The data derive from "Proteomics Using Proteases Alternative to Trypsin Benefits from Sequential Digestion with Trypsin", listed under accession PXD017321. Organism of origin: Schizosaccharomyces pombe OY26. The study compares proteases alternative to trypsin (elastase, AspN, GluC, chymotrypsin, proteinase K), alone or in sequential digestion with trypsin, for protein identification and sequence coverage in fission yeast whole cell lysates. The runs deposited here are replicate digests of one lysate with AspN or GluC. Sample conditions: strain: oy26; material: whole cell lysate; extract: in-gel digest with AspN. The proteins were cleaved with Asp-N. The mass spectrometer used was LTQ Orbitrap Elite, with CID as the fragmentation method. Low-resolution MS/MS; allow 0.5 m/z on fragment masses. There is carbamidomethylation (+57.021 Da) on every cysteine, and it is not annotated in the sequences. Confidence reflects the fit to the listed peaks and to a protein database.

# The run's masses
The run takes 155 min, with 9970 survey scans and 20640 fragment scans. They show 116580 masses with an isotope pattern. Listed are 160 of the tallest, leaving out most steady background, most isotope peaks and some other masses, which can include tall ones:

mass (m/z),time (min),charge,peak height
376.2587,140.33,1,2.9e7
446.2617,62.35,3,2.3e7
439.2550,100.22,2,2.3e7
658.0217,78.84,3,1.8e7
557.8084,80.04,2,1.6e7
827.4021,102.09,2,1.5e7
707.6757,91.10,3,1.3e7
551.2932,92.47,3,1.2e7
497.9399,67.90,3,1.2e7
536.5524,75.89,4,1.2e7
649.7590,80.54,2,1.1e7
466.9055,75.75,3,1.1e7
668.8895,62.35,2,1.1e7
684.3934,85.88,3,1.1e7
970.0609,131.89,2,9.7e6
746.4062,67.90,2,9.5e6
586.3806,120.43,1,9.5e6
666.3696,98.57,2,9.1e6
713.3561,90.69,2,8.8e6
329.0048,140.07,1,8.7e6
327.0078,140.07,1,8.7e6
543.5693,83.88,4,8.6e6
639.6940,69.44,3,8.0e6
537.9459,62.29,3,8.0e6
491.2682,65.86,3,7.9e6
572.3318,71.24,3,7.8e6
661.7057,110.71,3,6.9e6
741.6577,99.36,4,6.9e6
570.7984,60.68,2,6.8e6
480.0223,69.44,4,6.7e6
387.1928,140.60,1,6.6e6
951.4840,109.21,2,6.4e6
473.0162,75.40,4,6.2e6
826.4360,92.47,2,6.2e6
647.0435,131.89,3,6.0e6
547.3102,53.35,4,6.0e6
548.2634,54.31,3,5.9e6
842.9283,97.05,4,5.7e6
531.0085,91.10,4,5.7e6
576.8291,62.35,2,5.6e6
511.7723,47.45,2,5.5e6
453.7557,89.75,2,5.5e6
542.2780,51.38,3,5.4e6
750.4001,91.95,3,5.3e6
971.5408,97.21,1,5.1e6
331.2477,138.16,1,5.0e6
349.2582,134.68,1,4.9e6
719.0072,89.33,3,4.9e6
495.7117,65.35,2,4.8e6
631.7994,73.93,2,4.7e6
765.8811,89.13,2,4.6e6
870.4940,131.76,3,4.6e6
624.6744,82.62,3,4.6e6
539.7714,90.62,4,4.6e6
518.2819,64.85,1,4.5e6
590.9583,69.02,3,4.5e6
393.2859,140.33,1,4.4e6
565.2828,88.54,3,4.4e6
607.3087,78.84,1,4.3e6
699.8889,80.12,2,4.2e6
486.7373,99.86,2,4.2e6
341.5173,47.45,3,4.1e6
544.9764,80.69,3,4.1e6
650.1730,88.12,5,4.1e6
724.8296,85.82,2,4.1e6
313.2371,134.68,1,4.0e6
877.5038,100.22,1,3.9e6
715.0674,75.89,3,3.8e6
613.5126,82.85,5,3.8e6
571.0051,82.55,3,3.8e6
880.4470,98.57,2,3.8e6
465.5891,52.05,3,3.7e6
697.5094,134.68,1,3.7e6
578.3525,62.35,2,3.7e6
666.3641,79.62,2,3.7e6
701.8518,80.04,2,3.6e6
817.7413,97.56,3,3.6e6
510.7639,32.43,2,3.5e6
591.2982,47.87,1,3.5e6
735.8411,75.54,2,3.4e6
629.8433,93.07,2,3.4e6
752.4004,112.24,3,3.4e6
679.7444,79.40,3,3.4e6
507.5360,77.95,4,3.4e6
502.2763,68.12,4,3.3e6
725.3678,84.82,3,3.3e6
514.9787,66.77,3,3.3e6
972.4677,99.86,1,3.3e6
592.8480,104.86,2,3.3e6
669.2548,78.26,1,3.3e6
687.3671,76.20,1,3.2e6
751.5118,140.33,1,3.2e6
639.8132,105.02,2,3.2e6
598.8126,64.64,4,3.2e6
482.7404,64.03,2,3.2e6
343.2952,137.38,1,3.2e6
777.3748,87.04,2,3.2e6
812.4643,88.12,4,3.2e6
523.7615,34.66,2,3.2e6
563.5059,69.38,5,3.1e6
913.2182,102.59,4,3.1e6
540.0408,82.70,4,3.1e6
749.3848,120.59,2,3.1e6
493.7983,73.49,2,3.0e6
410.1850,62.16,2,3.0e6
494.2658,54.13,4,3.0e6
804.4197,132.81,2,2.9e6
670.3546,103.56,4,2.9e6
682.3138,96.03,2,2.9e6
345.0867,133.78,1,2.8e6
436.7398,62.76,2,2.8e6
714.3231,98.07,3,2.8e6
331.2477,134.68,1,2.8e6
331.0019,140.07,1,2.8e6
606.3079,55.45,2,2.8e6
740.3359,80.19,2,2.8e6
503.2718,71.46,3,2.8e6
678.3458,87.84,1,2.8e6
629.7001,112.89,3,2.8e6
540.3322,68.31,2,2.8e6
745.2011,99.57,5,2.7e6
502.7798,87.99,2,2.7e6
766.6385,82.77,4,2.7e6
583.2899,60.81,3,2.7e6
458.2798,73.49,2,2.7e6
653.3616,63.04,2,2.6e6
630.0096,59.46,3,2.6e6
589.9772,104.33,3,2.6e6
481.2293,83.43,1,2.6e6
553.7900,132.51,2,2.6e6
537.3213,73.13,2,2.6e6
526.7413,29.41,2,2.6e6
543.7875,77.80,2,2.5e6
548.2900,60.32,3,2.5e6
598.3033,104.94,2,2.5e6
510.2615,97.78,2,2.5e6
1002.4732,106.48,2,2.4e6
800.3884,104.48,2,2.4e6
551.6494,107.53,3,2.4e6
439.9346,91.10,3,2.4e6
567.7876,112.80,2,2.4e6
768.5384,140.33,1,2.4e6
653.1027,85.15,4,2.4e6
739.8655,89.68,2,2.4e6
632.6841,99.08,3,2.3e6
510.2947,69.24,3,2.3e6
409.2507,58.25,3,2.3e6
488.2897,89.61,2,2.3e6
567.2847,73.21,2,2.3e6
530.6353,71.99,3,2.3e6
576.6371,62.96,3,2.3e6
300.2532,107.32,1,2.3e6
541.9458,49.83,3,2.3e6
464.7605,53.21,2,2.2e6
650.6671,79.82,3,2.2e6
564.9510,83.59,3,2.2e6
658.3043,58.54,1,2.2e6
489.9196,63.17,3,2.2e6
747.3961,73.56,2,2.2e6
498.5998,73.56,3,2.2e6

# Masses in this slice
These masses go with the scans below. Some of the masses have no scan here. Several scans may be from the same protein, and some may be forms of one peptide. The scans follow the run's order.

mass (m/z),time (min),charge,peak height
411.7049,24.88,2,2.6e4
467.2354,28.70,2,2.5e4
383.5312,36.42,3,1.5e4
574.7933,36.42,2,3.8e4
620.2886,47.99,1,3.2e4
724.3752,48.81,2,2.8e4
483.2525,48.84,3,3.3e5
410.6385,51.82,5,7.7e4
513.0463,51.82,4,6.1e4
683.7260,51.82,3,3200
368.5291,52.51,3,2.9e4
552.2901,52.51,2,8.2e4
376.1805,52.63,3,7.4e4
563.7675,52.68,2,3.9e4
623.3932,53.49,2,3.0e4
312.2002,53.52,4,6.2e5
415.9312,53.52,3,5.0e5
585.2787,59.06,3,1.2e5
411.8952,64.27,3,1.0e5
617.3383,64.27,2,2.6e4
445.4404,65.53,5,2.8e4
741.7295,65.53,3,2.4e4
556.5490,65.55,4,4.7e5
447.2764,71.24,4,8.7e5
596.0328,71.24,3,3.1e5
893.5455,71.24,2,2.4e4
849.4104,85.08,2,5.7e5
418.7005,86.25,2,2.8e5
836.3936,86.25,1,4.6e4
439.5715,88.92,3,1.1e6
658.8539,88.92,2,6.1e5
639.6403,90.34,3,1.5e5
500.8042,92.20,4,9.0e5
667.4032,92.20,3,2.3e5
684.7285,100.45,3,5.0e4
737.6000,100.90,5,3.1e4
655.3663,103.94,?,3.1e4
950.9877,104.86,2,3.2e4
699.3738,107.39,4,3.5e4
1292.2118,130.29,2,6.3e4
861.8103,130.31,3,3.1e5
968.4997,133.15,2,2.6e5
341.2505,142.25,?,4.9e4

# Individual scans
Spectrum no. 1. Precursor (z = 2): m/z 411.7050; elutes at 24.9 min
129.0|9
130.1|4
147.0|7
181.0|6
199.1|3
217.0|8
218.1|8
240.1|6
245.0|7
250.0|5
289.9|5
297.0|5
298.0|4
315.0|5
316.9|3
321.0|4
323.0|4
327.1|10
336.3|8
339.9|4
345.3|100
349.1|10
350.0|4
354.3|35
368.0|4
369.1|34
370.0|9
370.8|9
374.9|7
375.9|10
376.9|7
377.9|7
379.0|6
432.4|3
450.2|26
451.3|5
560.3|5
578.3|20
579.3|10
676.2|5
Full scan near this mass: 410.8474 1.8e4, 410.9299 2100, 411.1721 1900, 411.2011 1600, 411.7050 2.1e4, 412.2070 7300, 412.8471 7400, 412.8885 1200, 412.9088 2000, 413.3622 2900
Proposed peptide: DEKTMAK
Probability correct: 99%
Source protein: Endoplasmic reticulum chaperone BiP (bip1, P36604)
Assignments: 129.0 = y1-H2O, 147.0 = y1, 217.0 = a2, 218.1 = y2, 245.0 = b2, 345.3 = a3 or y6-H2O^2+, 349.1 = y3, 354.3 = y6^2+, 450.2 = y4, 451.3 = y4 13C, 560.3 = y5-H2O, 578.3 = y5, 579.3 = y5 13C, 676.2 = b6

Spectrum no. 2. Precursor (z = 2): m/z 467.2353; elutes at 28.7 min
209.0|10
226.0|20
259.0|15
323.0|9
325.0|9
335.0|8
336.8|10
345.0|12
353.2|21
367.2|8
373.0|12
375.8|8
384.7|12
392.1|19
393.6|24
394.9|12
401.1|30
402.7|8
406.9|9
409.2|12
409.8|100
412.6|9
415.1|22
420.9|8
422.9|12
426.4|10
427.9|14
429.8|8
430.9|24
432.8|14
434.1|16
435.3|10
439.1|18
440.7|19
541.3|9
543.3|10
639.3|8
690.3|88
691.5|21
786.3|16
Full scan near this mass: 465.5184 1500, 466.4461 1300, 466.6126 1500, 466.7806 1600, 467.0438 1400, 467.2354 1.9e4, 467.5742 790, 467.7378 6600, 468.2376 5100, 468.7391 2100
Proposed peptide: DKGRLSEE
Probability correct: 80%
Source protein: Endoplasmic reticulum chaperone BiP (bip1, P36604), if the peptide is right
Assignments: 409.8 = y7^2+, 639.3 = b6-H2O, 690.3 = y6, 691.5 = y6 13C, 786.3 = b7

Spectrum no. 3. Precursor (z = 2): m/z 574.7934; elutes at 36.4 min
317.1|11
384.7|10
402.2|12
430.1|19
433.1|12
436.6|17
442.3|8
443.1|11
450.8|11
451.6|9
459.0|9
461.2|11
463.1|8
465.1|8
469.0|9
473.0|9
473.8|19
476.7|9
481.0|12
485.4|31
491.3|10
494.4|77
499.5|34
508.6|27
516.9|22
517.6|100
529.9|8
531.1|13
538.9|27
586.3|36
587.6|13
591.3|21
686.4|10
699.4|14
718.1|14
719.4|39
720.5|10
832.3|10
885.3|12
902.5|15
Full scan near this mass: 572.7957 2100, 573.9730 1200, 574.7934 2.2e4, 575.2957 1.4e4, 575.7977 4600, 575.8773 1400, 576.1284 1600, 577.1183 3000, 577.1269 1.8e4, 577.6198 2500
Proposed peptide: DSNLKKSEID
Probability correct: 99%
Source protein: Endoplasmic reticulum chaperone BiP (bip1, P36604)
Assignments: 317.1 = b3, 402.2 = a4, 430.1 = b4, 463.1 = y4, 473.8 = y8^2+, 517.6 = y9^2+, 591.3 = y5, 686.4 = b6, 719.4 = y6, 720.5 = y6 13C, 832.3 = y7, 902.5 = b8

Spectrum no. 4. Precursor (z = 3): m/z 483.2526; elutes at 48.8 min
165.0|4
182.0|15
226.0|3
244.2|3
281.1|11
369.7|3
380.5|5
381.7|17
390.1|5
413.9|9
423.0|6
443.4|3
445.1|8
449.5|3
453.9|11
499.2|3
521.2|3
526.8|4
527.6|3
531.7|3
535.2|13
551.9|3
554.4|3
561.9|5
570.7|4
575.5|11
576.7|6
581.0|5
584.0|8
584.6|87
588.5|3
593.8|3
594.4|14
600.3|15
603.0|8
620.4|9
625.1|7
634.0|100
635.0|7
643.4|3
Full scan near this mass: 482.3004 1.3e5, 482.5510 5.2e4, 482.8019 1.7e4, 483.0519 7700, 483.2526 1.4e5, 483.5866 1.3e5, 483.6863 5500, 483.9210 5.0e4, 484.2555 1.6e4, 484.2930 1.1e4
Proposed peptide: DKTDTEKHIVVY
Probability correct: 90%
Source protein: Endoplasmic reticulum chaperone BiP (bip1, P36604)
Assignments: 182.0 = y1, 226.0 = b2-H2O, 244.2 = b2, 281.1 = y2, 535.2 = b9^2+, 584.6 = b10^2+, 603.0 = y10^2+, 634.0 = b11^2+

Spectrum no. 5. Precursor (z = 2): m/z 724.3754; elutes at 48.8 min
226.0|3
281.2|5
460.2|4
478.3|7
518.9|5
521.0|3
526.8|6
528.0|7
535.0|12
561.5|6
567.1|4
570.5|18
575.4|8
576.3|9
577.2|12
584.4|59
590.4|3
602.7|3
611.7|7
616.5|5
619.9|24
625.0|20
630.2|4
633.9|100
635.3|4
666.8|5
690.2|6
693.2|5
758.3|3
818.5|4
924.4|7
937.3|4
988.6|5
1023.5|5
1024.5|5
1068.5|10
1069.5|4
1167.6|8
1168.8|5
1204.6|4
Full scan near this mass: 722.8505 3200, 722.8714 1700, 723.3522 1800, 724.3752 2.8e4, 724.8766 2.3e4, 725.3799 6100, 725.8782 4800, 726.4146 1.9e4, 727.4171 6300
The same neutral mass as scan 4, at another charge and at about the same time. Shared peaks include that scan's b9^2+, b10^2+, b11^2+, y2 and y10^2+.
Proposed peptide: DKTDTEKHIVVY
Probability correct: 99%
Source protein: Endoplasmic reticulum chaperone BiP (bip1, P36604)
Assignments: 226.0 = b2-H2O, 281.2 = y2, 460.2 = b4, 535.0 = b9^2+, 584.4 = b10^2+, 602.7 = y10^2+, 625.0 = b11-H2O^2+, 630.2 = y5, 633.9 = b11^2+, 690.2 = b6, 818.5 = b7, 937.3 = b8-H2O, 988.6 = y8, 1068.5 = b9, 1069.5 = b9 13C, 1167.6 = b10, 1204.6 = y10

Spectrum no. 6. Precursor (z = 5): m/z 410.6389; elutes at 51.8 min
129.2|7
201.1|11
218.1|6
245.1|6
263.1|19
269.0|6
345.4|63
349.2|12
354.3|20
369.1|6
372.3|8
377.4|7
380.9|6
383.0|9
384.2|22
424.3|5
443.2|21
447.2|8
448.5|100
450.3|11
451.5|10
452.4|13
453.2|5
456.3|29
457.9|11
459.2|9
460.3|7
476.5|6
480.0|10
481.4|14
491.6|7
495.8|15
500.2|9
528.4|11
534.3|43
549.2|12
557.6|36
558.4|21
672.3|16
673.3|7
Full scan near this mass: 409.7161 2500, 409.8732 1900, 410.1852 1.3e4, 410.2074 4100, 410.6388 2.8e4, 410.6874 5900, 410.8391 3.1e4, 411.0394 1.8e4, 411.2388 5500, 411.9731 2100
Against scan 1, the neutral mass is about 1226.76 Da heavier. The peaks in common include that scan's y2, y3, y4 and y6^2+.
Proposed peptide: DIKRLIGRKFDEKTMAK
Probability correct: 90%
Source protein: Endoplasmic reticulum chaperone BiP (bip1, P36604)
Assignments: 129.2 = y1-H2O, 201.1 = a2 or y2-NH3, 218.1 = y2, 349.2 = y3, 354.3 = y6^2+, 448.5 = b11^3+, 450.3 = y4, 534.3 = b13^3+, 549.2 = y9^2+, 672.3 = b11^2+

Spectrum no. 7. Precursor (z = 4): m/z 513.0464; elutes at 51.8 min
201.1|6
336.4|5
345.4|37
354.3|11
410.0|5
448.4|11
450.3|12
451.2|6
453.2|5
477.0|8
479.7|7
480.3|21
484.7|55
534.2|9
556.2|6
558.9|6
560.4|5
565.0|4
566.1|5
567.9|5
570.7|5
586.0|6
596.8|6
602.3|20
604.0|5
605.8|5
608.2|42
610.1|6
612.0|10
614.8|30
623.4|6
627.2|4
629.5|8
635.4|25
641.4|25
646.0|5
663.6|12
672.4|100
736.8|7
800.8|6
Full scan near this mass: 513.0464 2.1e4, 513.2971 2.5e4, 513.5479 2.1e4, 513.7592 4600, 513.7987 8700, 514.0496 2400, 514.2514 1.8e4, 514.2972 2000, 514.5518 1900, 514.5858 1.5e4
Same neutral mass as scan 6, in a different charge state and at about the same time. Recurring here: that scan's b11^2+, b11^3+, b13^3+, y4 and y6^2+.
Proposed peptide: DIKRLIGRKFDEKTMAK
Probability correct: 99%
Source protein: Endoplasmic reticulum chaperone BiP (bip1, P36604)
Assignments: 354.3 = y6^2+, 448.4 = b11^3+, 450.3 = y4, 534.2 = b13^3+, 560.4 = y5-H2O, 614.8 = b10^2+, 635.4 = b16^3+, 672.4 = b11^2+

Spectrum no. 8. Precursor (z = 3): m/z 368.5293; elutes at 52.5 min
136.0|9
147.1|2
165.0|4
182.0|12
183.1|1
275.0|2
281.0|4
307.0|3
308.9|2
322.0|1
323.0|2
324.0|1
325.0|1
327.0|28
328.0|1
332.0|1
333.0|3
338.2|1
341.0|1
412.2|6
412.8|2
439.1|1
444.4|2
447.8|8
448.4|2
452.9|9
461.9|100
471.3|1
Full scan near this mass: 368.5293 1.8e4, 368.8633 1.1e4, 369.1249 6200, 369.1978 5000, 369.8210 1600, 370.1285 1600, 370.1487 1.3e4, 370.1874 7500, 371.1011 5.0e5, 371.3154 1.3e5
Relative to scan 4, the neutral mass is about 344.17 Da lighter. Shared peaks include that scan's y1 and y2. Moved by the same mass, divided by the ion's charge: scan 4's b10^2+ to 412.2 (b7^2+ here), b11^2+ to 461.9 (b8^2+ here).
Proposed peptide: DTEKHIVVY
Probability correct: 90%
Source protein: Endoplasmic reticulum chaperone BiP (bip1, P36604)
Assignments: 136.0 = imm. Y, 182.0 = y1, 281.0 = y2, 412.2 = b7^2+, 452.9 = b8-H2O^2+, 461.9 = b8^2+

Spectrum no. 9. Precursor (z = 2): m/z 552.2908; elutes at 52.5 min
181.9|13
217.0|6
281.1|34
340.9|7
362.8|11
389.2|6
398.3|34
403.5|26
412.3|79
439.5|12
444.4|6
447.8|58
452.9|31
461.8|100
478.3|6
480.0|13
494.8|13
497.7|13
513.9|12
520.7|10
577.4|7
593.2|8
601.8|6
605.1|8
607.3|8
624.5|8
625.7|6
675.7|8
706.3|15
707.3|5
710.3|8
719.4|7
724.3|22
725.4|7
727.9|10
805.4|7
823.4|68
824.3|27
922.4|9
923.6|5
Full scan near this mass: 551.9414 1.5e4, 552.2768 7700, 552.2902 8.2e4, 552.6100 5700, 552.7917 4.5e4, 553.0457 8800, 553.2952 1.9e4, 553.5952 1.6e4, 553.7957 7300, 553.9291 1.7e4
Same neutral mass as scan 8, in a different charge state and at about the same time. Shared peaks include that scan's b7^2+, b8^2+, y1 and y2.
Proposed peptide: DTEKHIVVY
Probability correct: 99%
Source protein: Endoplasmic reticulum chaperone BiP (bip1, P36604)
Assignments: 181.9 = y1, 217.0 = b2, 281.1 = y2, 362.8 = b6^2+, 412.3 = b7^2+, 444.4 = y7^2+, 461.8 = b8^2+, 494.8 = y8^2+, 593.2 = b5-H2O, 706.3 = b6-H2O, 724.3 = b6, 725.4 = b6 13C, 805.4 = b7-H2O, 823.4 = b7, 824.3 = b7 13C, 922.4 = b8

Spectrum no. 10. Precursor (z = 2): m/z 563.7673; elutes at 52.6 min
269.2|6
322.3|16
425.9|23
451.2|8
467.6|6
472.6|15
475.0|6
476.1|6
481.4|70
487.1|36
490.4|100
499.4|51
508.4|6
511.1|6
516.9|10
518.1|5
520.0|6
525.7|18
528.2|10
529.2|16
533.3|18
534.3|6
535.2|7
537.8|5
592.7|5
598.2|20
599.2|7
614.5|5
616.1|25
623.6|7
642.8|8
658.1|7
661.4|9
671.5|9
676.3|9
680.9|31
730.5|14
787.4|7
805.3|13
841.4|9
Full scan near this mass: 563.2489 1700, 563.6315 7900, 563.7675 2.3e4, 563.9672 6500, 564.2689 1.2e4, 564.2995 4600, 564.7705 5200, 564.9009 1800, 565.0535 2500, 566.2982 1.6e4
Proposed peptide: ERNEFERF
Probability correct: 99%
Source protein: Phosphomannomutase (pmm1, Q9UTJ2)
Assignments: 269.2 = b2-NH3, 322.3 = y2, 451.2 = y3, 481.4 = b7^2+, 490.4 = y7-H2O^2+, 499.4 = y7^2+, 529.2 = b4, 598.2 = y4, 599.2 = y4 13C, 676.3 = b5, 787.4 = b6-H2O, 805.3 = b6, 841.4 = y6

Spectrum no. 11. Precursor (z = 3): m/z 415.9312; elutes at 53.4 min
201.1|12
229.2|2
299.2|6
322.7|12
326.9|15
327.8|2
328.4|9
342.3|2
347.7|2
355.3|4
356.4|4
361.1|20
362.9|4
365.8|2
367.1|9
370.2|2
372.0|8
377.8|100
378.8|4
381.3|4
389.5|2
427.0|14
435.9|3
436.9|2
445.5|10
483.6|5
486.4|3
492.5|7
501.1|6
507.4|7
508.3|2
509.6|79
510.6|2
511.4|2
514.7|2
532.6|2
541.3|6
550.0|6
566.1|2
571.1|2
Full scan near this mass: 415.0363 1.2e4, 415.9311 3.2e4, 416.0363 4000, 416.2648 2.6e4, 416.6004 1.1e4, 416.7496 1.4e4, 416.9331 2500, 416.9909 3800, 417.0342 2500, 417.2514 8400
Proposed peptide: DIKRLIGRKF
Probability correct: 99%
Source protein: Endoplasmic reticulum chaperone BiP (bip1, P36604)
Assignments: 201.1 = a2, 361.1 = b9^3+ or b6-H2O^2+, 367.1 = y6^2+, 377.8 = y9^3+, 445.5 = y7^2+, 507.4 = y4, 508.3 = y4 13C, 509.6 = y8^2+, 566.1 = y9^2+

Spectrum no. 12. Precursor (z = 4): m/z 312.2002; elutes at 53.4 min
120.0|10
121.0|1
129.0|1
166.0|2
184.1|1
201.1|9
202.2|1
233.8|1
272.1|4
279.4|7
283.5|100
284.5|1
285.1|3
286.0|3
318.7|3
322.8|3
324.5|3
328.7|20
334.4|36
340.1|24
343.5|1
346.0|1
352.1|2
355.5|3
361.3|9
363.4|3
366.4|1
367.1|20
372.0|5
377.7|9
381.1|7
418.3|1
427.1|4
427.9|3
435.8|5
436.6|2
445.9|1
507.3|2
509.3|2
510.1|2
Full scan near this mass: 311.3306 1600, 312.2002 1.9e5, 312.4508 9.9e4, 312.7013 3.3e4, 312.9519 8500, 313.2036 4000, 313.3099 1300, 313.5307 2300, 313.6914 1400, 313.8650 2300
Same neutral mass as scan 11, at another charge and at about the same time. Recurring here: that scan's y6^2+, y8^2+ and y9^3+.
Proposed peptide: DIKRLIGRKF
Probability correct: 98%
Source protein: Endoplasmic reticulum chaperone BiP (bip1, P36604)
Assignments: 120.0 = imm. F, 201.1 = a2, 340.1 = b3-NH3 or y8^3+, 361.3 = b6-H2O^2+ or b9^3+, 367.1 = y6^2+, 377.7 = y9^3+, 509.3 = y8^2+

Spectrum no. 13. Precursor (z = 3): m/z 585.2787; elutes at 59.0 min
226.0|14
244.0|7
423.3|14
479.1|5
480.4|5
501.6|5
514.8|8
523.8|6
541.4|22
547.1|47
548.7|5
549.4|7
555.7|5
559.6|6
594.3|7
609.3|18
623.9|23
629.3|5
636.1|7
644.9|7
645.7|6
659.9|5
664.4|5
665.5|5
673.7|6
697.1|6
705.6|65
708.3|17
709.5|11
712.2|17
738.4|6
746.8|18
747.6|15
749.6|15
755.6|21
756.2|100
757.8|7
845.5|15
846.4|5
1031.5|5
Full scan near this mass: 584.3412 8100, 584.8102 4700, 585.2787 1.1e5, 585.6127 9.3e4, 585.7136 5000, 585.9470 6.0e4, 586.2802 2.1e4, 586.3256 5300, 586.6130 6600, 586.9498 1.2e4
Proposed peptide: DKTYCLQHVEKEGF
Probability correct: 99%
Source protein: Phosphomannomutase (pmm1, Q9UTJ2)
Assignments: 226.0 = b2-H2O, 244.0 = b2, 423.3 = y7^2+, 514.8 = b8-H2O^2+, 523.8 = b8^2+, 547.1 = y13^3+, 609.3 = y5, 623.9 = y10^2+, 705.6 = y11^2+, 708.3 = y6, 746.8 = y12-H2O^2+, 756.2 = y12^2+, 845.5 = y7, 846.4 = y7 13C

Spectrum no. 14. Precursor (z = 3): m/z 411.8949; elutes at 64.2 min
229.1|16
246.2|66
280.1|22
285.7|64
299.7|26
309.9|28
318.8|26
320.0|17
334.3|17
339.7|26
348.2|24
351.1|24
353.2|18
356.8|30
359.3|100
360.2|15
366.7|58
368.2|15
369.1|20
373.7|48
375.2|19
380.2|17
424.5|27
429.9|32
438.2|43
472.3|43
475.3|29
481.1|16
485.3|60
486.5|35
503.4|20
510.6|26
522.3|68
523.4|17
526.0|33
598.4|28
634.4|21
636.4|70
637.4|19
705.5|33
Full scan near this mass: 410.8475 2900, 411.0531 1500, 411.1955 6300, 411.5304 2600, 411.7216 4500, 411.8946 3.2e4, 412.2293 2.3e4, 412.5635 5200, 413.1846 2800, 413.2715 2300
Proposed peptide: DNRVINYLAR
Probability correct: 99%
Source protein: Endoplasmic reticulum chaperone BiP (bip1, P36604)
Assignments: 246.2 = y2, 299.7 = b5^2+, 318.8 = y5^2+, 356.8 = b6^2+, 359.3 = y3, 360.2 = y3 13C, 368.2 = b3-H2O, 373.7 = y9^3+, 375.2 = y6^2+, 438.2 = b7^2+, 485.3 = b4, 522.3 = y4, 523.4 = y4 13C, 598.4 = b5, 636.4 = y5, 637.4 = y5 13C

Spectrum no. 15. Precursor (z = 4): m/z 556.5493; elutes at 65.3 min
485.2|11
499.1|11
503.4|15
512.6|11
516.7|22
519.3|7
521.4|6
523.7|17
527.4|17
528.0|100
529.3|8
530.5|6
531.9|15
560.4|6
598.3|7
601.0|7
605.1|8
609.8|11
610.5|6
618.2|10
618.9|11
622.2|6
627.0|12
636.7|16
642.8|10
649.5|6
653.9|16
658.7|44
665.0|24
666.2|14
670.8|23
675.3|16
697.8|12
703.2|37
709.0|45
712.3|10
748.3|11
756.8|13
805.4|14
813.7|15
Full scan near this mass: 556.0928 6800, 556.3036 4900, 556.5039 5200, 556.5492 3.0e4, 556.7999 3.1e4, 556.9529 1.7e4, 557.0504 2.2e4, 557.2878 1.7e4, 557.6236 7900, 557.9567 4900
Against scan 14, this peptide measures about 989.51 Da heavier. The peaks in common include scan 14's b4 and b5. Shifted by that mass, divided by the ion's charge: that scan's y5^2+ to 813.7 (y13^2+ here).
Proposed peptide: DNRVINYLARTYNRKNNV
Probability correct: 99%
Source protein: Endoplasmic reticulum chaperone BiP (bip1, P36604)
Assignments: 485.2 = b4, 521.4 = b9-H2O^2+, 598.3 = b5, 658.7 = b11^2+, 712.3 = b6, 813.7 = y13^2+

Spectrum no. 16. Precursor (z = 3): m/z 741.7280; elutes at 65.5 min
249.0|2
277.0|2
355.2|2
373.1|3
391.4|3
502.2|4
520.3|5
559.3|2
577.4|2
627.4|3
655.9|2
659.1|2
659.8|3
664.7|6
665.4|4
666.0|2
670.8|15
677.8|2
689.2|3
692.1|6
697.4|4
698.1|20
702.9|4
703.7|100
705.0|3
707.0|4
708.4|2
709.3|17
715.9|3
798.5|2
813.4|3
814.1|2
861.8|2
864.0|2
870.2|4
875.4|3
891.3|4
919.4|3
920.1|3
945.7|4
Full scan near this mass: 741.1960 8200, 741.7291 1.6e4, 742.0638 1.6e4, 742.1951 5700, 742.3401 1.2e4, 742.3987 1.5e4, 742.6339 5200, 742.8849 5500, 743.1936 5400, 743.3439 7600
Relative to scan 14, the neutral mass is about 989.50 Da heavier. Moved by the same mass, divided by the ion's charge: scan 14's y5^2+ to 813.4 (y13^2+ here), y6^2+ to 870.2 (y14^2+ here), y9^3+ to 703.7 (y17^3+ here).
Proposed peptide: DNRVINYLARTYNRKNNV
Probability correct: 90%
Source protein: Endoplasmic reticulum chaperone BiP (bip1, P36604)
Assignments: 703.7 = y17^3+, 813.4 = y13^2+, 870.2 = y14^2+, 919.4 = y15^2+

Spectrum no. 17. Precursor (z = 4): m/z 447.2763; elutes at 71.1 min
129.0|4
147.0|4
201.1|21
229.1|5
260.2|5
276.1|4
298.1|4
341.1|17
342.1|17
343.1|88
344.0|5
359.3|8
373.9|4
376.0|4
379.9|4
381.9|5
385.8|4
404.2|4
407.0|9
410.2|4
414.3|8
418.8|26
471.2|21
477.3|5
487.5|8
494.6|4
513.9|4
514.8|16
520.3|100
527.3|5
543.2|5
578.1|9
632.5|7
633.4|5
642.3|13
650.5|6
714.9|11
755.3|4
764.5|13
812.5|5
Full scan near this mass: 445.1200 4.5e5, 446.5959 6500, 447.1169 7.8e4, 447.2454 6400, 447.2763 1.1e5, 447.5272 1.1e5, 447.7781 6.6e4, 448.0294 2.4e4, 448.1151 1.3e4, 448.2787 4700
Proposed peptide: DLFKKTLKPVEQVLK
Probability correct: 99%
Source protein: Endoplasmic reticulum chaperone BiP (bip1, P36604)
Assignments: 147.0 = y1, 201.1 = a2, 229.1 = b2, 260.2 = y2, 359.3 = y3, 407.0 = y7^2+, 471.2 = y8^2+ or y12^3+, 487.5 = y4, 520.3 = y13^3+, 578.1 = y10^2+, 632.5 = b5, 642.3 = y11^2+, 650.5 = b11^2+, 714.9 = b12^2+, 812.5 = y7

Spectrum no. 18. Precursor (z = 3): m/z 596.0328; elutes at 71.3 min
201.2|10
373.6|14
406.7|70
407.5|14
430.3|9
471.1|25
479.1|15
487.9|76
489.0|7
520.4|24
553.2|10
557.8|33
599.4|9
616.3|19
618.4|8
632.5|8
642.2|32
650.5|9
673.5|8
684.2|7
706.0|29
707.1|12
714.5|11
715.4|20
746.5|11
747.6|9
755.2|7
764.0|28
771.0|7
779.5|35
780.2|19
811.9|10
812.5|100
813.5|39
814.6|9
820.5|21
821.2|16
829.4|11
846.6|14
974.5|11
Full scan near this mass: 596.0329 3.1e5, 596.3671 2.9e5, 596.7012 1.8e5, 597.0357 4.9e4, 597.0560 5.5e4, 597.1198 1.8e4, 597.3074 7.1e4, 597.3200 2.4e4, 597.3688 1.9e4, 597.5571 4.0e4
The same neutral mass as scan 17, at another charge and at about the same time. Recurring here: scan 17's b5, b11^2+, b12^2+, y7, y7^2+ and y11^2+.
Proposed peptide: DLFKKTLKPVEQVLK
Probability correct: 99%
Source protein: Endoplasmic reticulum chaperone BiP (bip1, P36604)
Assignments: 201.2 = a2, 406.7 = y7^2+, 471.1 = y8^2+ or y12^3+, 487.9 = b8^2+, 557.8 = y14^3+, 599.4 = y5-NH3, 616.3 = y5, 632.5 = b5, 642.2 = y11^2+, 650.5 = b11^2+, 714.5 = b12^2+, 715.4 = y6, 764.0 = b13^2+, 779.5 = y13^2+, 812.5 = y7, 813.5 = y7 13C, 820.5 = b14^2+, 829.4 = b7-NH3, 846.6 = b7, 974.5 = b8

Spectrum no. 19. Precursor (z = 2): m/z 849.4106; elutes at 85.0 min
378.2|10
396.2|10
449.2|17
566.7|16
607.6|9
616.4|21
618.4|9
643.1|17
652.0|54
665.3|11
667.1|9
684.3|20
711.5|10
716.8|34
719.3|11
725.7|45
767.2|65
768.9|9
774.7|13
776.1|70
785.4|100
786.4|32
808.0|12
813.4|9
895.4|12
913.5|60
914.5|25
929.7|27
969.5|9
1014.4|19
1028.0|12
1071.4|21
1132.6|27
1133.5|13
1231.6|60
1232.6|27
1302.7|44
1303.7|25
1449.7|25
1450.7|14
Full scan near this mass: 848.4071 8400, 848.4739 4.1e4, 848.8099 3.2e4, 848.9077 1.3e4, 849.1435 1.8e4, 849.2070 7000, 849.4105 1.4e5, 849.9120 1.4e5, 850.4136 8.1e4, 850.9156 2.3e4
Proposed peptide: DQGNRITPSYVAFTE
Probability correct: 99%
Source protein: Endoplasmic reticulum chaperone BiP (bip1, P36604)
Assignments: 378.2 = y3-H2O, 396.2 = y3, 449.2 = y4-H2O, 616.4 = b11^2+, 652.0 = b12^2+, 684.3 = b6, 725.7 = b13^2+, 776.1 = b14^2+, 785.4 = b7, 786.4 = b7 13C, 895.4 = y8-H2O, 913.5 = y8, 914.5 = y8 13C, 969.5 = b9, 1014.4 = y9, 1132.6 = b10, 1133.5 = b10 13C, 1231.6 = b11, 1232.6 = b11 13C, 1302.7 = b12, 1303.7 = b12 13C, 1449.7 = b13, 1450.7 = b13 13C

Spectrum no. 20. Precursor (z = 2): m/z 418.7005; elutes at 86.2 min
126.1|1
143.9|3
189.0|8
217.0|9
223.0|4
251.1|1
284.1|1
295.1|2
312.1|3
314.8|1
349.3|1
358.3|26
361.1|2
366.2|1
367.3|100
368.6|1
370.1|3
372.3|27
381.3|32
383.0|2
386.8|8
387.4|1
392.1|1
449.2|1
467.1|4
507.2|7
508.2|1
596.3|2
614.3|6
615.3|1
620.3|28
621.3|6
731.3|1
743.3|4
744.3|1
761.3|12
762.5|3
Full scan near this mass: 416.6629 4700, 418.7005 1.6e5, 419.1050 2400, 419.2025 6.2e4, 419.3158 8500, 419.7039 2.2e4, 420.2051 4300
Proposed peptide: DTIHFFG
Probability correct: 99%
Source protein: Phosphomannomutase (pmm1, Q9UTJ2)
Assignments: 189.0 = a2, 217.0 = b2, 223.0 = y2, 312.1 = b3-H2O, 370.1 = y3, 372.3 = b6-H2O^2+, 381.3 = b6^2+, 467.1 = b4, 507.2 = y4, 508.2 = y4 13C, 596.3 = b5-H2O, 614.3 = b5, 615.3 = b5 13C, 620.3 = y5, 621.3 = y5 13C, 743.3 = b6-H2O, 744.3 = b6-H2O 13C, 761.3 = b6, 762.5 = b6 13C

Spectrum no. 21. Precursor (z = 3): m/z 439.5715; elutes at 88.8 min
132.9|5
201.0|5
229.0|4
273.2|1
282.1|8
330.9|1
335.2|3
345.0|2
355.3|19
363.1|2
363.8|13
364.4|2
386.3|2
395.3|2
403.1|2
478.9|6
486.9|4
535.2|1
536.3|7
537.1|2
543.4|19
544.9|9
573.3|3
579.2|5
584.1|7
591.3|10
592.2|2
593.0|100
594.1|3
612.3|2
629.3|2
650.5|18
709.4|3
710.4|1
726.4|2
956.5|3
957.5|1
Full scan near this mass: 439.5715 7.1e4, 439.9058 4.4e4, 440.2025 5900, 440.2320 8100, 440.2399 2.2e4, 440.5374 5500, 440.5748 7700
Proposed peptide: DIKSFPFHIVN
Probability correct: 99%
Source protein: Endoplasmic reticulum chaperone BiP (bip1, P36604)
Assignments: 132.9 = y1, 201.0 = a2, 229.0 = b2, 355.3 = y6-NH3^2+, 363.8 = y6^2+ or y9^3+, 486.9 = b8^2+, 543.4 = b9^2+, 544.9 = y9^2+, 573.3 = b5-H2O, 591.3 = b5, 592.2 = b5 13C, 593.0 = b10^2+, 629.3 = y5, 709.4 = y6-NH3, 710.4 = y6-NH3 13C, 726.4 = y6

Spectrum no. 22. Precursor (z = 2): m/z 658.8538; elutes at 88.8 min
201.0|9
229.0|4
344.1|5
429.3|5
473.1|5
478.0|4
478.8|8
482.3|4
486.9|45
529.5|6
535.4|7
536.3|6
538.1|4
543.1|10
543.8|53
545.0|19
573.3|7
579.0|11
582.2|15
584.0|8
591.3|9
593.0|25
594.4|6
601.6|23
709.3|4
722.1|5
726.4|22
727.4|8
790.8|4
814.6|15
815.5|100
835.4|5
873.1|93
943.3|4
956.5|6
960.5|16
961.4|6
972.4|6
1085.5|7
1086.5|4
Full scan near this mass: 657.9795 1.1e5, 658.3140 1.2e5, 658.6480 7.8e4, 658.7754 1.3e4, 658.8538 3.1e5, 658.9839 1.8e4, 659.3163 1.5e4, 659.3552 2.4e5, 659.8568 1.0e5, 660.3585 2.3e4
The same neutral mass as scan 21, at another charge and at about the same time. Shared peaks include scan 21's b2, b5, b8^2+, b9^2+ and y6.
Proposed peptide: DIKSFPFHIVN
Probability correct: 99%
Source protein: Endoplasmic reticulum chaperone BiP (bip1, P36604)
Assignments: 201.0 = a2, 229.0 = b2, 482.3 = y4, 486.9 = b8^2+, 543.8 = b9^2+, 573.3 = b5-H2O, 591.3 = b5, 601.6 = y10^2+, 709.3 = y6-NH3, 726.4 = y6, 727.4 = y6 13C, 835.4 = b7, 943.3 = y8-NH3, 960.5 = y8, 961.4 = y8 13C, 972.4 = b8, 1085.5 = b9, 1086.5 = b9 13C

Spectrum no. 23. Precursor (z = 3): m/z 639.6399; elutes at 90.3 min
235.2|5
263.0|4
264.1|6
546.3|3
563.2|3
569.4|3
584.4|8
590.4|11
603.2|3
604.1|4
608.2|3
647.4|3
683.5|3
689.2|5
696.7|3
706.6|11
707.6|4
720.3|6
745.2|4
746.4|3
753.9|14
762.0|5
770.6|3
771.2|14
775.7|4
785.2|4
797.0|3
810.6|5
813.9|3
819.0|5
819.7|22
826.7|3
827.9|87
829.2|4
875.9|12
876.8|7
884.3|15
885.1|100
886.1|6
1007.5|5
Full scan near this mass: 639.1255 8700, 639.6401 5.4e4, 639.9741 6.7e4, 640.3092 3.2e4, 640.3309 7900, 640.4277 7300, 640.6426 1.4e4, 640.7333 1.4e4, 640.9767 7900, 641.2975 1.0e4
Proposed peptide: DFSETLSRAKFEEINM
Probability correct: 99%
Source protein: Endoplasmic reticulum chaperone BiP (bip1, P36604)
Assignments: 235.2 = a2, 263.0 = b2, 264.1 = y2, 569.4 = y9^2+, 590.4 = b15^3+, 706.6 = b12^2+, 771.2 = b13^2+, 819.7 = y14-NH3^2+, 875.9 = b15-NH3^2+ or b15-H2O^2+, 884.3 = b15^2+, 1007.5 = b9

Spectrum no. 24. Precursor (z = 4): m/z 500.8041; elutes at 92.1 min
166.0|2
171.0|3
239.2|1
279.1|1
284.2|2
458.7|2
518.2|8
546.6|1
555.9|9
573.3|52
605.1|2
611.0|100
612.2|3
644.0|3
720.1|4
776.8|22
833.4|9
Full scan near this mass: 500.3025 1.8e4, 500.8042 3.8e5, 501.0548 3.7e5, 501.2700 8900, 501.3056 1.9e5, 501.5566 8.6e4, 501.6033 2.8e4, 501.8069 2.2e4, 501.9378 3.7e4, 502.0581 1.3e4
Proposed peptide: AVIPIEERKFPKTLVLF
Probability correct: 90%
Source protein: Phosphomannomutase (pmm1, Q9UTJ2)
Assignments: 166.0 = y1, 171.0 = b2, 279.1 = y2, 284.2 = b3, 573.3 = y14^3+, 611.0 = y15^3+, 644.0 = y16^3+

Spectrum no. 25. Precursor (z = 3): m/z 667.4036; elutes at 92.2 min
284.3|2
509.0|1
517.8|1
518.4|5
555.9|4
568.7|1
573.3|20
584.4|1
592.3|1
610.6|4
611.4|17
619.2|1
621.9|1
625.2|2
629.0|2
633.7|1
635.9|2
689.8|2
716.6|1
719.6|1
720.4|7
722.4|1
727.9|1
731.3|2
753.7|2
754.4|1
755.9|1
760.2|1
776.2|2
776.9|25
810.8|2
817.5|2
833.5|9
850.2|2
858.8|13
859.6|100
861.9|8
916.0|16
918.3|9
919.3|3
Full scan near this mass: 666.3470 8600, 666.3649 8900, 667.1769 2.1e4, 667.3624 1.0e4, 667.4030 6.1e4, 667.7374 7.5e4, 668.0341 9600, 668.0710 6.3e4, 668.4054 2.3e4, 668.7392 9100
Proposed peptide: AVIPIEERKFPKTLVLF
Probability correct: 99%
Source protein: Phosphomannomutase (pmm1, Q9UTJ2)
Assignments: 573.3 = y14^3+, 720.4 = y6, 810.8 = y13^2+, 850.2 = y14-H2O^2+, 858.8 = y14^2+, 861.9 = b15^2+, 916.0 = y15^2+, 918.3 = b16^2+

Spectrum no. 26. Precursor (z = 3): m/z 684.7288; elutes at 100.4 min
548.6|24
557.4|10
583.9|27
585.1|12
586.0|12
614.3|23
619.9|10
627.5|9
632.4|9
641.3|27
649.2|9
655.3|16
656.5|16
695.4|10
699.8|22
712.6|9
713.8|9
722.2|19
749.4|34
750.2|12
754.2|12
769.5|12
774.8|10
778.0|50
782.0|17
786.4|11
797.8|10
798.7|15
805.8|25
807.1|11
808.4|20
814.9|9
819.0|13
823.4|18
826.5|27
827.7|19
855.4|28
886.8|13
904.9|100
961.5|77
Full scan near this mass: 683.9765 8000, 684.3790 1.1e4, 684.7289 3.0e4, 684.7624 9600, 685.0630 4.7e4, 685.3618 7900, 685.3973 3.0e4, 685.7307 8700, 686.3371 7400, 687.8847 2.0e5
Proposed peptide: DDIVLVGGSTRIPKVQELL
Probability correct: 99%
Source protein: Endoplasmic reticulum chaperone BiP (bip1, P36604)
Assignments: 548.6 = y9^2+ or b11-H2O^2+, 557.4 = b11^2+, 655.3 = b6, 749.4 = y14^2+, 769.5 = b8, 805.8 = y15^2+, 826.5 = y7, 904.9 = b17^2+, 961.5 = b18^2+

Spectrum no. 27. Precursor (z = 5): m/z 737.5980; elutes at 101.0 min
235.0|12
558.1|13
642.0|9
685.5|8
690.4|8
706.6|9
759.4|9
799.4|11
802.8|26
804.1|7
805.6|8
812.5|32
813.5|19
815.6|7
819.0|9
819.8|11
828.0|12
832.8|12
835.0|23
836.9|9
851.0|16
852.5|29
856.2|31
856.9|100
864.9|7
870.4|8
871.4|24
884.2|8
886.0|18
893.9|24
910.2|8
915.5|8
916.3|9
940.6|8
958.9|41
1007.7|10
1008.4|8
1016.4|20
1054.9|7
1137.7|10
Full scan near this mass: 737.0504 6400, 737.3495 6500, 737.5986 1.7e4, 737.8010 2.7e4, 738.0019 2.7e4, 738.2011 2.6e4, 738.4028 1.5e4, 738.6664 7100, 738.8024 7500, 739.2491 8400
Proposed peptide: DFSETLSRAKFEEINMDLFKKTLKPVEQVLK
Probability correct: 90%
Source protein: Endoplasmic reticulum chaperone BiP (bip1, P36604)
Assignments: 235.0 = a2, 642.0 = b11^2+ or y11^2+, 706.6 = b12^2+, 812.5 = y7, 813.5 = y7 13C, 884.2 = b15^2+, 893.9 = y15^2+, 915.5 = b23^3+, 940.6 = y8, 958.9 = y16^2+, 1016.4 = y17^2+, 1054.9 = b18-H2O^2+

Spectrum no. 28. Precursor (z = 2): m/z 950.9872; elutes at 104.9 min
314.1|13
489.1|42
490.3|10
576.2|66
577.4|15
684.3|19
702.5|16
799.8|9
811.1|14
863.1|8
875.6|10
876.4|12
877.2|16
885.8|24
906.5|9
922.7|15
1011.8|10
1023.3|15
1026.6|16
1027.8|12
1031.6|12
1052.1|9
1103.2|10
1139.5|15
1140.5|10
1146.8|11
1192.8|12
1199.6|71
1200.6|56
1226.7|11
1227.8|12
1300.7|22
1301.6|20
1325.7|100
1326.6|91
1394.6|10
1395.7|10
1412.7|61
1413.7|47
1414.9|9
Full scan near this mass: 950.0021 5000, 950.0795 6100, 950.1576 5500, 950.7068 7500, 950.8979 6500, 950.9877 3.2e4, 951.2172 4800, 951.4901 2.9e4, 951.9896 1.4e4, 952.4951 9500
Proposed peptide: DVDGTLTPARLSVSPEML
Probability correct: 99%
Source protein: Phosphomannomutase (pmm1, Q9UTJ2)
Assignments: 489.1 = y4, 576.2 = y5, 577.4 = y5 13C, 684.3 = b7-H2O, 702.5 = b7, 875.6 = y8, 1026.6 = b10, 1027.8 = b10 13C, 1031.6 = y9, 1139.5 = b11, 1140.5 = b11 13C, 1199.6 = y11, 1200.6 = y11 13C, 1226.7 = b12, 1300.7 = y12, 1301.6 = y12 13C, 1325.7 = b13, 1326.6 = b13 13C, 1394.6 = b14-H2O, 1395.7 = b14-H2O 13C, 1412.7 = b14

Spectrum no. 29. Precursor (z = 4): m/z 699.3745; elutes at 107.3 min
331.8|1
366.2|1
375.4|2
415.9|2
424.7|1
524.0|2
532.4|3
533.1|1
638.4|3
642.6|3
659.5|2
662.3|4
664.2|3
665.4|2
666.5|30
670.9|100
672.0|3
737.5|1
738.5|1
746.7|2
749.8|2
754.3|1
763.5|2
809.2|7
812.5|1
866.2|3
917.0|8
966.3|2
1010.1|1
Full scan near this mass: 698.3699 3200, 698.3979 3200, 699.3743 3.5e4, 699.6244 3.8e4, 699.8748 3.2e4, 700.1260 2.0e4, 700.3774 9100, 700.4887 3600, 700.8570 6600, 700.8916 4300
Proposed peptide: DPRTIGHSVTNPDDTIAELKKIFNI
Probability correct: 90%
Source protein: Phosphomannomutase (pmm1, Q9UTJ2)
Assignments: 638.4 = b12^2+, 809.2 = y14^2+, 866.2 = y15^2+, 917.0 = y16^2+

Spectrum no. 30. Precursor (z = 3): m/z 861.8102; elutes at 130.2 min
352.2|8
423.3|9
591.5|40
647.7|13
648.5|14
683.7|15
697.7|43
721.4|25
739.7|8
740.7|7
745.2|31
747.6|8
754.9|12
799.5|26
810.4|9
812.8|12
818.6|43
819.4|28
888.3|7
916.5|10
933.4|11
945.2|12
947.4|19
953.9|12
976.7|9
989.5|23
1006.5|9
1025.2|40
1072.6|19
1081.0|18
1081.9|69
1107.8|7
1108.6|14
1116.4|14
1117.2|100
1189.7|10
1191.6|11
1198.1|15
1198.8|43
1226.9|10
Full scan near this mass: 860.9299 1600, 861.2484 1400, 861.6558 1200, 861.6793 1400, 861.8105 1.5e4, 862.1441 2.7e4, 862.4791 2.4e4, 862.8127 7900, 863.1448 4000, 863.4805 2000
Proposed peptide: DAGTIAGLNVIRIVNEPTAAAIAYGL
Probability correct: 99%
Source protein: Endoplasmic reticulum chaperone BiP (bip1, P36604)
Assignments: 352.2 = y3, 423.3 = y4, 591.5 = b12^2+, 647.7 = b13^2+, 697.7 = b14^2+, 754.9 = b15^2+, 810.4 = b16-NH3^2+ or b16-H2O^2+, 947.4 = y10, 953.9 = b19^2+, 989.5 = b20^2+, 1081.0 = b22^2+, 1107.8 = b23-H2O^2+, 1116.4 = b23^2+, 1198.1 = b24^2+, 1226.9 = b25^2+

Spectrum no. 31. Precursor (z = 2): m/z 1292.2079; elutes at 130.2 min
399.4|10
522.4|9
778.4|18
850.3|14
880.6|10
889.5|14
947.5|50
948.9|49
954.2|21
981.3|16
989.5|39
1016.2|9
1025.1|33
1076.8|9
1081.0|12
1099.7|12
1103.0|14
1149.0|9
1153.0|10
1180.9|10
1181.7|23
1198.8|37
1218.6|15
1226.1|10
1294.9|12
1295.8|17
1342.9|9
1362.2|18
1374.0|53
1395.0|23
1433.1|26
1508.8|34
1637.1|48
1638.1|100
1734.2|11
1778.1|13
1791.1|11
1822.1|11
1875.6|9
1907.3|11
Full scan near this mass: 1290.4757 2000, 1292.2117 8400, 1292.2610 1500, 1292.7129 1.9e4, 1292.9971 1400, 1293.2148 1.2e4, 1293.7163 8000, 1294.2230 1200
The same neutral mass as scan 30, in a different charge state and at about the same time. The peaks in common include scan 30's b20^2+, b22^2+ and y10.
Proposed peptide: DAGTIAGLNVIRIVNEPTAAAIAYGL
Probability correct: 90%
Source protein: Endoplasmic reticulum chaperone BiP (bip1, P36604)
Assignments: 850.3 = y9, 947.5 = y10, 989.5 = b20^2+, 1025.1 = b21^2+, 1076.8 = y11, 1081.0 = b22^2+, 1181.7 = b12, 1294.9 = b13, 1637.1 = b16

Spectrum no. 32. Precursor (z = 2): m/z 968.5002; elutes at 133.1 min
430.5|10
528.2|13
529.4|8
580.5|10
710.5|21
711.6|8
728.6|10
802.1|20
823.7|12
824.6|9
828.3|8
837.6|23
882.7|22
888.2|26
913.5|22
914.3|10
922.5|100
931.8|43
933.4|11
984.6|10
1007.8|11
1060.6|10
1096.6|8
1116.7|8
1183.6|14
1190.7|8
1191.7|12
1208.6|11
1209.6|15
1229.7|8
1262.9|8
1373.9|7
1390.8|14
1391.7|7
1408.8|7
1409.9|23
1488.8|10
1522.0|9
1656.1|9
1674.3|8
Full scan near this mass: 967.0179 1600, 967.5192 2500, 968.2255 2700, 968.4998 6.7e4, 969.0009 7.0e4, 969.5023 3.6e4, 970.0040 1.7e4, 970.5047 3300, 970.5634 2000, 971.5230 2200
Proposed peptide: DVSLLSIDNGVFEVLATSG
Probability correct: 90%
Source protein: Endoplasmic reticulum chaperone BiP (bip1, P36604)
Assignments: 528.2 = b5, 710.5 = b7-H2O, 711.6 = b7-H2O 13C, 728.6 = b7, 823.7 = y8, 922.5 = y9, 1096.6 = b11-NH3, 1190.7 = y12-H2O, 1208.6 = y12, 1390.8 = y14-H2O, 1408.8 = y14, 1488.8 = b14, 1522.0 = y15

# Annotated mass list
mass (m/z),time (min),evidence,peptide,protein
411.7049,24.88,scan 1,DEKTMAK,bip1
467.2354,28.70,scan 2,DKGRLSEE (uncertain),"bip1, if the peptide is right"
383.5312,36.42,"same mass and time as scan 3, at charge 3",DSNLKKSEID,bip1
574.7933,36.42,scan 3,DSNLKKSEID,bip1
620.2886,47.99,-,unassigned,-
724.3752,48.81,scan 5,DKTDTEKHIVVY,bip1
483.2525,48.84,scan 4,DKTDTEKHIVVY,bip1
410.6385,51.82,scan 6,DIKRLIGRKFDEKTMAK,bip1
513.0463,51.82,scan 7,DIKRLIGRKFDEKTMAK,bip1
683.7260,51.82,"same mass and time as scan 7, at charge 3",DIKRLIGRKFDEKTMAK,bip1
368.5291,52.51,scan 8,DTEKHIVVY,bip1
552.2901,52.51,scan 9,DTEKHIVVY,bip1
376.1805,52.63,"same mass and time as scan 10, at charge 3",ERNEFERF,pmm1
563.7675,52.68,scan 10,ERNEFERF,pmm1
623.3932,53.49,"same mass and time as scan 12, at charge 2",DIKRLIGRKF,bip1
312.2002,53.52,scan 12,DIKRLIGRKF,bip1
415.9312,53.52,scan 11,DIKRLIGRKF,bip1
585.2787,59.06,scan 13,DKTYCLQHVEKEGF,pmm1
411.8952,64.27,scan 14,DNRVINYLAR,bip1
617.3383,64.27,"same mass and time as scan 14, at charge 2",DNRVINYLAR,bip1
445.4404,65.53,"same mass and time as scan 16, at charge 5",DNRVINYLARTYNRKNNV,bip1
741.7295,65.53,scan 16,DNRVINYLARTYNRKNNV,bip1
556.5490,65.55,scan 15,DNRVINYLARTYNRKNNV,bip1
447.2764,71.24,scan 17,DLFKKTLKPVEQVLK,bip1
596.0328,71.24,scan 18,DLFKKTLKPVEQVLK,bip1
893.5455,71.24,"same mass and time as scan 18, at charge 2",DLFKKTLKPVEQVLK,bip1
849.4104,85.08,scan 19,DQGNRITPSYVAFTE,bip1
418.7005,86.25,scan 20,DTIHFFG,pmm1
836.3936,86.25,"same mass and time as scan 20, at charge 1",DTIHFFG,pmm1
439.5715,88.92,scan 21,DIKSFPFHIVN,bip1
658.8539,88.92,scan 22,DIKSFPFHIVN,bip1
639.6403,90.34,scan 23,DFSETLSRAKFEEINM,bip1
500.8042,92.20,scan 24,AVIPIEERKFPKTLVLF,pmm1
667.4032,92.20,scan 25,AVIPIEERKFPKTLVLF,pmm1
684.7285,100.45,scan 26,DDIVLVGGSTRIPKVQELL,bip1
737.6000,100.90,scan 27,DFSETLSRAKFEEINMDLFKKTLKPVEQVLK,bip1
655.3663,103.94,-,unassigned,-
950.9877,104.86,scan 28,DVDGTLTPARLSVSPEML,pmm1
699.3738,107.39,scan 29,DPRTIGHSVTNPDDTIAELKKIFNI,pmm1
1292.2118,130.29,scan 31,DAGTIAGLNVIRIVNEPTAAAIAYGL,bip1
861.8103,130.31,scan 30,DAGTIAGLNVIRIVNEPTAAAIAYGL,bip1
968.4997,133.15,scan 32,DVSLLSIDNGVFEVLATSG,bip1
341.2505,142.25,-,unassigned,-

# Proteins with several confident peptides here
- Scans 1, 3, 4, 5, 6, 7, 8, 9, 11, 12, 14, 15, 16, 17, 18, 19, 21, 22, 23, 26, 27, 30, 31 and 32: 16 peptides of Endoplasmic reticulum chaperone BiP (bip1, P36604). These scans cover residues 63-77, 100-127, 191-228, 236-254, 264-281 and 322-380 of its 663 residues. Scan 2 may belong here too.
- Scans 10, 13, 20, 24, 25, 28 and 29: 6 peptides of Phosphomannomutase (pmm1, Q9UTJ2). These scans cover residues 2-36, 150-157, 198-218 and 233-257 of its 257 residues.